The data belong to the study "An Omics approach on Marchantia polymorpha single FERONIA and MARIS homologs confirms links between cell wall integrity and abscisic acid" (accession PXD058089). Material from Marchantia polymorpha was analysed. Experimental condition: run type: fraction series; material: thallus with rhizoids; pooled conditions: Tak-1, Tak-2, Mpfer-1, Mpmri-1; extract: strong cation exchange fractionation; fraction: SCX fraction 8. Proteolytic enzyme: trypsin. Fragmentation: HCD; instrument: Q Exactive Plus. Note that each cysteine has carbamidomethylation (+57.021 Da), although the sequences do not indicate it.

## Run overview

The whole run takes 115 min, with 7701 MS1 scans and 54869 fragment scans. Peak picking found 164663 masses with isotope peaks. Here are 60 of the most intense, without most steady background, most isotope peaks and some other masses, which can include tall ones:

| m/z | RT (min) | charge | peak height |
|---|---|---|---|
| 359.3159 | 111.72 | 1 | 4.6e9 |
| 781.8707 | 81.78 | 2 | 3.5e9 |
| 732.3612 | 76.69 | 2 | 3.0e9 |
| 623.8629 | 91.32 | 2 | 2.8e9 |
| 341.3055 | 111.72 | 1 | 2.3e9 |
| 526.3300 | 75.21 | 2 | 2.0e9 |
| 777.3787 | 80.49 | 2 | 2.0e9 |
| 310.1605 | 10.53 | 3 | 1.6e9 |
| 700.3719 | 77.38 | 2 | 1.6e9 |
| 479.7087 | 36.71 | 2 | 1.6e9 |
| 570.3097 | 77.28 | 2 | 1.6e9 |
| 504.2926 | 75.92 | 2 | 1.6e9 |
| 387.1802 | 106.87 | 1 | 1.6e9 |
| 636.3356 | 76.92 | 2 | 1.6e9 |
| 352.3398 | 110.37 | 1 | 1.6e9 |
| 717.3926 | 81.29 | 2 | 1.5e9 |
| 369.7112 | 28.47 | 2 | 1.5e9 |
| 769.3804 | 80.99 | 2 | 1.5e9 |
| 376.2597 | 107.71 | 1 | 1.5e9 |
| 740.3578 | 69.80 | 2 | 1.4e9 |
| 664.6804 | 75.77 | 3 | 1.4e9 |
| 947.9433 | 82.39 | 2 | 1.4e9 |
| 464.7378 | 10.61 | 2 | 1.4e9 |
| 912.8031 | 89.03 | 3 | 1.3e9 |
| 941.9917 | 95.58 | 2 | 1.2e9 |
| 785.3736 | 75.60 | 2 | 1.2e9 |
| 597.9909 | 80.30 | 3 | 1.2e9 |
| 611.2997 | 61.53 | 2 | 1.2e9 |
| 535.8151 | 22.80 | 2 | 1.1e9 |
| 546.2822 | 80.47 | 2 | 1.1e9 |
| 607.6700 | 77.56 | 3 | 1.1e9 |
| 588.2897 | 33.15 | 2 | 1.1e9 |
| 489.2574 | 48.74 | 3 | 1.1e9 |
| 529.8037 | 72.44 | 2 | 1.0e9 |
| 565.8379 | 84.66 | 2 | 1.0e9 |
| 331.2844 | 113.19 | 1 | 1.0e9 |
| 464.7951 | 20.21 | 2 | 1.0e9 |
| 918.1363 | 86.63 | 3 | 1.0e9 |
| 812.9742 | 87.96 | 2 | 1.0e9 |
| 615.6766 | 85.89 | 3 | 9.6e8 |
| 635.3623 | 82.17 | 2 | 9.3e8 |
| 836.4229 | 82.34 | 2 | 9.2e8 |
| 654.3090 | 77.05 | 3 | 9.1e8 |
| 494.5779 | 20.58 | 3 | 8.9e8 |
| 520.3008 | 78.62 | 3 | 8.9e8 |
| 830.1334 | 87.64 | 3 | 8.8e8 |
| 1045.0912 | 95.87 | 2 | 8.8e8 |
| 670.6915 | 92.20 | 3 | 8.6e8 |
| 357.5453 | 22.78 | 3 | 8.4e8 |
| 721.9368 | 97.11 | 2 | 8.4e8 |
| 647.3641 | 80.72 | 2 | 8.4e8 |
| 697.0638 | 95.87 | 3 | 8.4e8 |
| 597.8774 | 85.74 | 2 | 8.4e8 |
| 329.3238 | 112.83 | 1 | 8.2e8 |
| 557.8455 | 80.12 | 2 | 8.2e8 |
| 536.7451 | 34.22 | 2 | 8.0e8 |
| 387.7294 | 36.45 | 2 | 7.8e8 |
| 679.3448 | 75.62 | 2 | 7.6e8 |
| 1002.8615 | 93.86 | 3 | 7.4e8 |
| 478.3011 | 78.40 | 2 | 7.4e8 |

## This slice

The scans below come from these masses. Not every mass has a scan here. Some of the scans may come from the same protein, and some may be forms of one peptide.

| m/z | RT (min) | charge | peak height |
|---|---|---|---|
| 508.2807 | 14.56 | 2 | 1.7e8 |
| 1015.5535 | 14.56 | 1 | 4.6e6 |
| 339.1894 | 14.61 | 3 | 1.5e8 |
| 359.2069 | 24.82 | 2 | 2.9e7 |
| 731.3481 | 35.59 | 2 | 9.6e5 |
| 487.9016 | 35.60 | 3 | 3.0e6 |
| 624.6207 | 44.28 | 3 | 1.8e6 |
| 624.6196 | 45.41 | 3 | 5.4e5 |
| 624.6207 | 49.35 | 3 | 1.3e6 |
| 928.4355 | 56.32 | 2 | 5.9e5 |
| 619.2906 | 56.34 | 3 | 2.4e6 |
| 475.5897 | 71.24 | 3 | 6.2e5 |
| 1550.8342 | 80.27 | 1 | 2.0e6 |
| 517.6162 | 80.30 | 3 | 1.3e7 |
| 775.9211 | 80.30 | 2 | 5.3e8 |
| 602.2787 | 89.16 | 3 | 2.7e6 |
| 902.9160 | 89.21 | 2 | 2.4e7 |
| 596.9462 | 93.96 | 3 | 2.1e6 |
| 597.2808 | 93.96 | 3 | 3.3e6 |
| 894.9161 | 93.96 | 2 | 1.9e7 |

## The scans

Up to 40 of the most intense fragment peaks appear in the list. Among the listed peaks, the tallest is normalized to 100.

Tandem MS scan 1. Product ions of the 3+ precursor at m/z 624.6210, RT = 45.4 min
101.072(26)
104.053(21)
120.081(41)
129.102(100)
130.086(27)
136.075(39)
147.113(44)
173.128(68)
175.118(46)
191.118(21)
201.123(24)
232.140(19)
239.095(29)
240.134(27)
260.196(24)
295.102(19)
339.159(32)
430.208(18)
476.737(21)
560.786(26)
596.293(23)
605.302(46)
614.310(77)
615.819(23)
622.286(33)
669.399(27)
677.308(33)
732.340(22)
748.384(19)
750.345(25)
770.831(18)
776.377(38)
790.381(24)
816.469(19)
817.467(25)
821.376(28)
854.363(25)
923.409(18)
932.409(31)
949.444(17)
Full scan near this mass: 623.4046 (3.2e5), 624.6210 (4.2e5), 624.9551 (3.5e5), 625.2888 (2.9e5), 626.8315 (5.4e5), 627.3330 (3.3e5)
Shortlist:
  MREIM[Oxidation]VM[Oxidation]QAQSCDLK	75%
  M[Oxidation]REIMVM[Oxidation]QAQSCDLK	25%
Same sequence; the site is what is uncertain.
Source protein: Small ribosomal subunit protein eS1 (AXG93_4666s1090, A0A176W283)
Explained peaks (best match): 147.113 = y1, 260.196 = y2, 622.286 = y5, 750.345 = y6, 821.376 = y7, 949.444 = y8, 677.308 = b5, 339.159 = b5(2+), 776.377 = b6, 923.409 = b7, 129.102 = y1-18, 130.086 = y1-17, 732.340 = y6-18, 932.409 = y8-17, 854.363 = b14-18(2+), 748.384 = a6, 101.072 = Imm-Q, 104.053 = Imm-M

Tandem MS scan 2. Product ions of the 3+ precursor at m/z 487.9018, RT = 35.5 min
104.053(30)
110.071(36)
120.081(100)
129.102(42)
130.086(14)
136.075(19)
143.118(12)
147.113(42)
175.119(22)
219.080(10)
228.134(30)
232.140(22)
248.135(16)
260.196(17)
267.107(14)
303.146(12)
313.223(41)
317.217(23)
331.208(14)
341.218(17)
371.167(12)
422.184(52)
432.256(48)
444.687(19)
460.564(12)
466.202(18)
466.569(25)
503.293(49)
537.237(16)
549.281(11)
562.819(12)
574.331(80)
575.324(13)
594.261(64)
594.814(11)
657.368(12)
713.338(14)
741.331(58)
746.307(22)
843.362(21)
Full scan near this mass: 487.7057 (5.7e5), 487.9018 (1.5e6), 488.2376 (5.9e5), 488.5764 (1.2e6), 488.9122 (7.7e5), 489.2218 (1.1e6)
Shortlist:
  HEQAAGFM[Oxidation]AATVGR	99%
Source protein: NADP-dependent glyceraldehyde-3-phosphate dehydrogenase (Mp_1g26970, A0AAF6AUQ1)
Explained peaks: 175.119 = y1, 232.140 = y2, 331.208 = y3, 432.256 = y4, 503.293 = y5, 574.331 = y6, 267.107 = b2, 466.202 = b4, 537.237 = b5, 594.261 = b6, 741.331 = b7, 371.167 = b7(2+), 444.687 = b8(2+), 657.368 = y7-64, 713.338 = a7, 466.569 = parent-64(3+), 219.080 = int M[Oxidation]A, 104.053 = Imm-M, 110.071 = Imm-H, 120.081 = Imm-F

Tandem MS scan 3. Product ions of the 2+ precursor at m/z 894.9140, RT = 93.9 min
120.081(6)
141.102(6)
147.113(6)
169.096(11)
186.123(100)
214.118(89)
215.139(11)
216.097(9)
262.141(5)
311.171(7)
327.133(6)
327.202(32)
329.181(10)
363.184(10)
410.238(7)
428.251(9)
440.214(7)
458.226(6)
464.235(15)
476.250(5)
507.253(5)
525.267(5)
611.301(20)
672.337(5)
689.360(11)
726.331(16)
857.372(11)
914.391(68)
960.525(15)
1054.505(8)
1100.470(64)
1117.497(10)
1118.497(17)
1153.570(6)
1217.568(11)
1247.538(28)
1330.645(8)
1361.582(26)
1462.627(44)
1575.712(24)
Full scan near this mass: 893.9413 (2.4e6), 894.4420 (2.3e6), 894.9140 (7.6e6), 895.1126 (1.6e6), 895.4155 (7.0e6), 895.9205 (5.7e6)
Shortlist:
  NVLTNFWGMDFTTDK	99%
Source protein: Small ribosomal subunit protein eS1 (AXG93_4666s1090, A0A176W283)
Explained peaks: 147.113 = y1, 262.141 = y2, 363.184 = y3, 464.235 = y4, 611.301 = y5, 726.331 = y6, 857.372 = y7, 914.391 = y8, 1100.470 = y9, 1247.538 = y10, 1361.582 = y11, 1462.627 = y12, 1575.712 = y13, 214.118 = b2, 327.202 = b3, 428.251 = b4, 689.360 = b6, 410.238 = b4-18, 525.267 = b5-17, 672.337 = b6-17, 186.123 = a2, 215.139 = int LT, 216.097 = int TN, 311.171 = int LTN-18, 329.181 = int LTN, 476.250 = int LTNF, 120.081 = Imm-F

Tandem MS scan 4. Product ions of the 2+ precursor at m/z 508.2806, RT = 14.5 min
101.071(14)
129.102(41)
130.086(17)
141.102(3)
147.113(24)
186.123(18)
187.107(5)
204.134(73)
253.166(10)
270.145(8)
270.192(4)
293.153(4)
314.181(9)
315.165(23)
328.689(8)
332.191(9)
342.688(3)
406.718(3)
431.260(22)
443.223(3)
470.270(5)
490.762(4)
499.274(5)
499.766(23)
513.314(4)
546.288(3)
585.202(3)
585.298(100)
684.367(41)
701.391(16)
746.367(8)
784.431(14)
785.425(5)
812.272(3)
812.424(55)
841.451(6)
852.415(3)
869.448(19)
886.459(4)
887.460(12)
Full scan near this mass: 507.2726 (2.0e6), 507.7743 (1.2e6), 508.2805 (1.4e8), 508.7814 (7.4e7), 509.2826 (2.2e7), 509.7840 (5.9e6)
Shortlist:
  LRAEDVQGK	99%
Source protein: Small ribosomal subunit protein eS1 (AXG93_4666s1090, A0A176W283)
Explained peaks: 147.113 = y1, 204.134 = y2, 332.191 = y3, 431.260 = y4, 546.288 = y5, 746.367 = y7, 270.192 = b2, 470.270 = b4, 585.298 = b5, 293.153 = b5(2+), 684.367 = b6, 342.688 = b6(2+), 812.424 = b7, 406.718 = b7(2+), 869.448 = b8, 129.102 = y1-18, 130.086 = y1-17, 186.123 = y2-18, 187.107 = y2-17, 314.181 = y3-18, 315.165 = y3-17, 443.223 = y8-17(2+), 253.166 = b2-17, 852.415 = b8-17, 784.431 = a7, 841.451 = a8, 499.274 = parent-18(2+), 499.766 = parent-17(2+), 101.071 = Imm-Q

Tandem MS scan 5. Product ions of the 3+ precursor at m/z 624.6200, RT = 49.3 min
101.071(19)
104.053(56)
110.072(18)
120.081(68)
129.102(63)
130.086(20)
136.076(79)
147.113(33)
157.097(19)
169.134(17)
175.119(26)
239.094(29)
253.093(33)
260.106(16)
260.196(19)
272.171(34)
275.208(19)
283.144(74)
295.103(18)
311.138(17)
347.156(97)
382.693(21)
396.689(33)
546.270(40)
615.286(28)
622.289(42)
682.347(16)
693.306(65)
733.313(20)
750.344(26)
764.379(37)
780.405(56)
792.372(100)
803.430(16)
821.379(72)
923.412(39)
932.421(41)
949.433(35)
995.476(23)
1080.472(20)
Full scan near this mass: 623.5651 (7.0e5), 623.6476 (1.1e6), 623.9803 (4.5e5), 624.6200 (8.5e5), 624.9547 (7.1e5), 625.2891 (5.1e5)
Shortlist:
  M[Oxidation]REIM[Oxidation]VMQAQSCDLK	99%
Source protein: Small ribosomal subunit protein eS1 (AXG93_4666s1090, A0A176W283)
Explained peaks: 147.113 = y1, 260.196 = y2, 622.289 = y5, 750.344 = y6, 821.379 = y7, 949.433 = y8, 1080.472 = y9, 546.270 = b4, 693.306 = b5, 347.156 = b5(2+), 792.372 = b6, 396.689 = b6(2+), 923.412 = b7, 129.102 = y1-18, 130.086 = y1-17, 733.313 = y6-17, 764.379 = a6, 260.106 = int MQ, 101.071 = Imm-Q, 104.053 = Imm-M

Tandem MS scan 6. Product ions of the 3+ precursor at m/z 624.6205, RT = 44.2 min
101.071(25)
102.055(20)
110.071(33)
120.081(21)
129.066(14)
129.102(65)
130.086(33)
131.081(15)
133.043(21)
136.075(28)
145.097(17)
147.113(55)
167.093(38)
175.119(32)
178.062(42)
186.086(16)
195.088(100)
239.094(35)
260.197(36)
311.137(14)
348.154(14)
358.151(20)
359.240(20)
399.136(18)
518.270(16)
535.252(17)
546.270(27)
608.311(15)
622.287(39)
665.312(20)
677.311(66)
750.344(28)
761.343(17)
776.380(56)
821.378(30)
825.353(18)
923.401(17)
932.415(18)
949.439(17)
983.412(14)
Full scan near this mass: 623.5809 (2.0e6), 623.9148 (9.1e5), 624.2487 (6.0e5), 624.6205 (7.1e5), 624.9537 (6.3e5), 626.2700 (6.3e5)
Same precursor as scan 5, but 5 min earlier. A modification may sit on another residue here, which would move the fragments between the two sites. Recurring here: that scan's b4, y1, y2, y5, y6, y7 and y8.
Shortlist:
  M[Oxidation]REIMVM[Oxidation]QAQSCDLK	95%
Source protein: Small ribosomal subunit protein eS1 (AXG93_4666s1090, A0A176W283)
Explained peaks: 147.113 = y1, 260.197 = y2, 535.252 = y4, 622.287 = y5, 750.344 = y6, 821.378 = y7, 949.439 = y8, 546.270 = b4, 677.311 = b5, 776.380 = b6, 129.102 = y1-18, 130.086 = y1-17, 932.415 = y8-17, 101.071 = Imm-Q, 102.055 = Imm-E, 133.043 = Imm-C(cam)

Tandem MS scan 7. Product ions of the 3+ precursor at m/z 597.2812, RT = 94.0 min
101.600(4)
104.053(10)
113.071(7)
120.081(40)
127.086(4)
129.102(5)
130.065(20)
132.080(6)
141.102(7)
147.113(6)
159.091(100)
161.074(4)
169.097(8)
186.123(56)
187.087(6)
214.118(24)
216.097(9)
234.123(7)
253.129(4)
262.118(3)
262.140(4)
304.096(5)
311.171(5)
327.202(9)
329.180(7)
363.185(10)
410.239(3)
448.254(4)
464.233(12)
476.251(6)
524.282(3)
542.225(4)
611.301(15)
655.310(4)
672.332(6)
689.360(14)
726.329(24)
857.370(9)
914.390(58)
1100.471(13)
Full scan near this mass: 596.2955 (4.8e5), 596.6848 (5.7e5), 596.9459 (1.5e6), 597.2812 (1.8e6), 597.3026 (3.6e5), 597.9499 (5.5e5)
Shortlist:
  NVLTNFWGMDFTTDK isolated at M+1	99%
Source protein: Small ribosomal subunit protein eS1 (AXG93_4666s1090, A0A176W283)
Explained peaks: 147.113 = y1, 262.140 = y2, 363.185 = y3, 464.233 = y4, 611.301 = y5, 726.329 = y6, 857.370 = y7, 914.390 = y8, 1100.471 = y9, 214.118 = b2, 327.202 = b3, 689.360 = b6, 129.102 = y1-18, 542.225 = y9-17(2+), 410.239 = b4-18, 524.282 = b5-18, 672.332 = b6-17, 186.123 = a2, 216.097 = int TN, 234.123 = int NF-28, 262.118 = int NF, 304.096 = int GMD, 311.171 = int LTN-18, 329.180 = int LTN, 476.251 = int LTNF, 104.053 = Imm-M, 120.081 = Imm-F, 159.091 = Imm-W

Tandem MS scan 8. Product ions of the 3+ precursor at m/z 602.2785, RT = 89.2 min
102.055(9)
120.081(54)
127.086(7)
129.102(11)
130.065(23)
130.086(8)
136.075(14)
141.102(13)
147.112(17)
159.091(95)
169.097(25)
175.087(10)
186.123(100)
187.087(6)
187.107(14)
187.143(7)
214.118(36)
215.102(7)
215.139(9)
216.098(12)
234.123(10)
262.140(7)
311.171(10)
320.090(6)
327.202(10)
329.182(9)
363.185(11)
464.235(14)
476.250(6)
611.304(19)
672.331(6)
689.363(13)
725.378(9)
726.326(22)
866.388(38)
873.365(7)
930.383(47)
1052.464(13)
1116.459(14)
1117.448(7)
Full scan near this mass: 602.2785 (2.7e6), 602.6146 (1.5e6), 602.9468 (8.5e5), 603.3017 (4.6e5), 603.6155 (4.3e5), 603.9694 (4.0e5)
Relative to scan 3, this peptide measures about 16.00 Da heavier. Shared peaks include that scan's b3, b6, y1, y2, y3, y4, y5 and y6. Moved by the same mass: scan 3's y7 to 873.365, y8 to 930.383, y9 to 1116.459.
Shortlist:
  NVLTNFWGM[Oxidation]DFTTDK	99%
Source protein: Small ribosomal subunit protein eS1 (AXG93_4666s1090, A0A176W283)
Explained peaks: 147.112 = y1, 262.140 = y2, 363.185 = y3, 464.235 = y4, 611.304 = y5, 726.326 = y6, 873.365 = y7, 930.383 = y8, 1116.459 = y9, 214.118 = b2, 327.202 = b3, 689.363 = b6, 129.102 = y1-18, 130.086 = y1-17, 866.388 = y8-64, 1052.464 = y9-64, 672.331 = b6-17, 186.123 = a2, 187.143 = int LT-28, 215.139 = int LT, 216.098 = int TN, 311.171 = int LTN-18, 320.090 = int GM[Oxidation]D, 329.182 = int LTN, 476.250 = int LTNF, 120.081 = Imm-F, 159.091 = Imm-W

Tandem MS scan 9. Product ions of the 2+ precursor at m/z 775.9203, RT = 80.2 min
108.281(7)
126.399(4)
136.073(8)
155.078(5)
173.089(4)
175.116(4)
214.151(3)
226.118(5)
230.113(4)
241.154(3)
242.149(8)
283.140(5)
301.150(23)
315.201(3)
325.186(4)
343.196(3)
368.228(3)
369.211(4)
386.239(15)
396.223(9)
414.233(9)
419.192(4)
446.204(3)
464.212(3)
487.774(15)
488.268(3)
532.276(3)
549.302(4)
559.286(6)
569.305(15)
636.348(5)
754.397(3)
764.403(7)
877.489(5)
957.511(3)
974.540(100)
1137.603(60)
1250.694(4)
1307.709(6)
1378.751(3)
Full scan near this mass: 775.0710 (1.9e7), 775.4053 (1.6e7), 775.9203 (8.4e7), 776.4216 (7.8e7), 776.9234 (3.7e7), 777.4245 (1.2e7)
Shortlist:
  ATAGIYPLQNTFVR	99%
Source protein: Small ribosomal subunit protein eS1 (AXG93_4666s1090, A0A176W283)
Explained peaks: 636.348 = y5, 764.403 = y6, 877.489 = y7, 974.540 = y8, 487.774 = y8(2+), 1137.603 = y9, 569.305 = y9(2+), 1250.694 = y10, 1307.709 = y11, 1378.751 = y12, 173.089 = b2, 301.150 = b4, 414.233 = b5, 957.511 = y8-17, 226.118 = b3-18, 283.140 = b4-18, 396.223 = b5-18, 559.286 = b6-18, 386.239 = a5, 230.113 = int TAG, 242.149 = int LQ, 343.196 = int TAGI, 136.073 = Imm-Y

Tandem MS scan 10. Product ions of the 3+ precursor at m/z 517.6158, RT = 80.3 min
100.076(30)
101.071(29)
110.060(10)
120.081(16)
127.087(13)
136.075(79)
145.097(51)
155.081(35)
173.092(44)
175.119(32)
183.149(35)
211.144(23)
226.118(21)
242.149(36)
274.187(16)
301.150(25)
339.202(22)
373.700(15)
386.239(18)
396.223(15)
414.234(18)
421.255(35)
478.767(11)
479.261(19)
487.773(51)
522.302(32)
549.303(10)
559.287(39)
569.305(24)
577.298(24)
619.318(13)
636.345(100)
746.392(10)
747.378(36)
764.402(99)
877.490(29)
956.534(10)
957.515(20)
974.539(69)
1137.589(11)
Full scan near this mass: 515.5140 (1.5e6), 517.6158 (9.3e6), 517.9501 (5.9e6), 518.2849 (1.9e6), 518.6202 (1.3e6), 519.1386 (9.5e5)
Same neutral mass as scan 9, at another charge and at about the same time. The peaks in common include scan 9's b4, b5, y5, y6, y7, y8, y8(2+) and y9(2+).
Shortlist:
  ATAGIYPLQNTFVR	99%
Source protein: Small ribosomal subunit protein eS1 (AXG93_4666s1090, A0A176W283)
Explained peaks: 175.119 = y1, 274.187 = y2, 421.255 = y3, 522.302 = y4, 636.345 = y5, 764.402 = y6, 877.490 = y7, 974.539 = y8, 487.773 = y8(2+), 569.305 = y9(2+), 173.092 = b2, 301.150 = b4, 414.234 = b5, 577.298 = b6, 619.318 = y5-17, 746.392 = y6-18, 747.378 = y6-17, 373.700 = y6-18(2+), 956.534 = y8-18, 957.515 = y8-17, 478.767 = y8-18(2+), 479.261 = y8-17(2+), 155.081 = b2-18, 226.118 = b3-18, 396.223 = b5-18, 559.287 = b6-18, 145.097 = a2, 386.239 = a5, 549.303 = a6, 183.149 = int PL-28, 211.144 = int PL, 242.149 = int LQ, 339.202 = int PLQ, 101.071 = Imm-Q, 120.081 = Imm-F, 136.075 = Imm-Y

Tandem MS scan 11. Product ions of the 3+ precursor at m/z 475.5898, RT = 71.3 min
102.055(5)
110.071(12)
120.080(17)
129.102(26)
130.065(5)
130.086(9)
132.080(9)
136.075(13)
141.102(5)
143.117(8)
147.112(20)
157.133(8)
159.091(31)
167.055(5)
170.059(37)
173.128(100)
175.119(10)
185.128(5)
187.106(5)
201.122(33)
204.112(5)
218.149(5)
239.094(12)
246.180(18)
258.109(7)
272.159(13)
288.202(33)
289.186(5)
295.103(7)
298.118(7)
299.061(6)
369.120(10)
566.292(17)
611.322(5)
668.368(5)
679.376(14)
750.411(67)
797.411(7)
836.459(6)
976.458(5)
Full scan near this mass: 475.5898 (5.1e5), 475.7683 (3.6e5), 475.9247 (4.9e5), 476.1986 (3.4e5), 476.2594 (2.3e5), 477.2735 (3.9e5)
Shortlist:
  WQSLIEAHVDVK	90%
Source protein: Small ribosomal subunit protein eS1 (AXG93_4666s1090, A0A176W283)
Explained peaks: 147.112 = y1, 246.180 = y2, 668.368 = y6, 797.411 = y7, 129.102 = y1-18, 130.086 = y1-17, 298.118 = b2-17, 611.322 = b5-17, 102.055 = Imm-E, 110.071 = Imm-H, 159.091 = Imm-W

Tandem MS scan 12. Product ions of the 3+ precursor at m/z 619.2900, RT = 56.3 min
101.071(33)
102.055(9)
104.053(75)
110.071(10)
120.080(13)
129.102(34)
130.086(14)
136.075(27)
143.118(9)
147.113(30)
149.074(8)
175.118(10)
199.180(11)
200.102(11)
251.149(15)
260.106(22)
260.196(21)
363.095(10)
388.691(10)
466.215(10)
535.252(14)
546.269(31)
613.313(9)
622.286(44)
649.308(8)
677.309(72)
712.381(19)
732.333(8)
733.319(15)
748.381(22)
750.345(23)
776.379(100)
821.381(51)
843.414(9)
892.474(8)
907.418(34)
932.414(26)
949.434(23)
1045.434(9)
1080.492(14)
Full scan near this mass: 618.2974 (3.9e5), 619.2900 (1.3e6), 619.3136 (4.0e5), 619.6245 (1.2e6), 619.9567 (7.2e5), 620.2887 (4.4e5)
Compared with scan 5, the neutral mass is about 15.99 Da lighter. Shared peaks include that scan's b4, y1, y2, y5, y6, y7 and y8. Shifted by that mass, divided by the ion's charge: that scan's b5 to 677.309, b6 to 776.379, b6(2+) to 388.691, b7 to 907.418.
Shortlist:
  M[Oxidation]REIMVMQAQSCDLK	98%
Source protein: Small ribosomal subunit protein eS1 (AXG93_4666s1090, A0A176W283)
Explained peaks: 147.113 = y1, 260.196 = y2, 535.252 = y4, 622.286 = y5, 750.345 = y6, 821.381 = y7, 949.434 = y8, 546.269 = b4, 677.309 = b5, 776.379 = b6, 388.691 = b6(2+), 907.418 = b7, 129.102 = y1-18, 130.086 = y1-17, 732.333 = y6-18, 733.319 = y6-17, 932.414 = y8-17, 466.215 = y8-18(2+), 613.313 = b5-64, 712.381 = b6-64, 843.414 = b7-64, 748.381 = a6, 200.102 = int QA, 260.106 = int MQ, 363.095 = int SCD, 101.071 = Imm-Q, 102.055 = Imm-E, 104.053 = Imm-M

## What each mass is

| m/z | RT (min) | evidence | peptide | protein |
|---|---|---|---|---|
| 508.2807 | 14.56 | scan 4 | LRAEDVQGK | Small ribosomal subunit protein eS1 (A0A176W283) |
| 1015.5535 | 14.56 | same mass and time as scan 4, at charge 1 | LRAEDVQGK | Small ribosomal subunit protein eS1 (A0A176W283) |
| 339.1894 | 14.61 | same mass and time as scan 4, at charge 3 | LRAEDVQGK | Small ribosomal subunit protein eS1 (A0A176W283) |
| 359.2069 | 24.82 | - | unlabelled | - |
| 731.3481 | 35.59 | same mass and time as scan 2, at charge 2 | HEQAAGFM[Oxidation]AATVGR | NADP-dependent glyceraldehyde-3-phosphate dehydrogenase (A0AAF6AUQ1) |
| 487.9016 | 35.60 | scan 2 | HEQAAGFM[Oxidation]AATVGR | NADP-dependent glyceraldehyde-3-phosphate dehydrogenase (A0AAF6AUQ1) |
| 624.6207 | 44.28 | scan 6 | M[Oxidation]REIMVM[Oxidation]QAQSCDLK | Small ribosomal subunit protein eS1 (A0A176W283) |
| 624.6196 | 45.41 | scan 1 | MREIM[Oxidation]VM[Oxidation]QAQSCDLK (site uncertain) | Small ribosomal subunit protein eS1 (A0A176W283) |
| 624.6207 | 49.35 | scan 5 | M[Oxidation]REIM[Oxidation]VMQAQSCDLK | Small ribosomal subunit protein eS1 (A0A176W283) |
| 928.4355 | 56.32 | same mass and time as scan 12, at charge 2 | M[Oxidation]REIMVMQAQSCDLK | Small ribosomal subunit protein eS1 (A0A176W283) |
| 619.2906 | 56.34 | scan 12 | M[Oxidation]REIMVMQAQSCDLK | Small ribosomal subunit protein eS1 (A0A176W283) |
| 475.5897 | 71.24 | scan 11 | WQSLIEAHVDVK | Small ribosomal subunit protein eS1 (A0A176W283) |
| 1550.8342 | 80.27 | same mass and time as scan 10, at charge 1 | ATAGIYPLQNTFVR | Small ribosomal subunit protein eS1 (A0A176W283) |
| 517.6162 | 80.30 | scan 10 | ATAGIYPLQNTFVR | Small ribosomal subunit protein eS1 (A0A176W283) |
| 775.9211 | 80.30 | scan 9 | ATAGIYPLQNTFVR | Small ribosomal subunit protein eS1 (A0A176W283) |
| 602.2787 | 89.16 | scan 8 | NVLTNFWGM[Oxidation]DFTTDK | Small ribosomal subunit protein eS1 (A0A176W283) |
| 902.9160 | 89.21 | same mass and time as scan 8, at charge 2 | NVLTNFWGM[Oxidation]DFTTDK | Small ribosomal subunit protein eS1 (A0A176W283) |
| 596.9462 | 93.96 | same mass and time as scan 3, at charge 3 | NVLTNFWGMDFTTDK | Small ribosomal subunit protein eS1 (A0A176W283) |
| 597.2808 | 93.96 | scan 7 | NVLTNFWGMDFTTDK isolated at M+1 | Small ribosomal subunit protein eS1 (A0A176W283) |
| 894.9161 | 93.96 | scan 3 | NVLTNFWGMDFTTDK | Small ribosomal subunit protein eS1 (A0A176W283) |

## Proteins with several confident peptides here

- Scans 1, 3, 4, 5, 6, 7, 8, 9, 10, 11 and 12: 5 peptides of Small ribosomal subunit protein eS1 (AXG93_4666s1090, A0A176W283). These scans cover residues 86-109, 117-128, 168-182 and 200-213 of its 698 residues.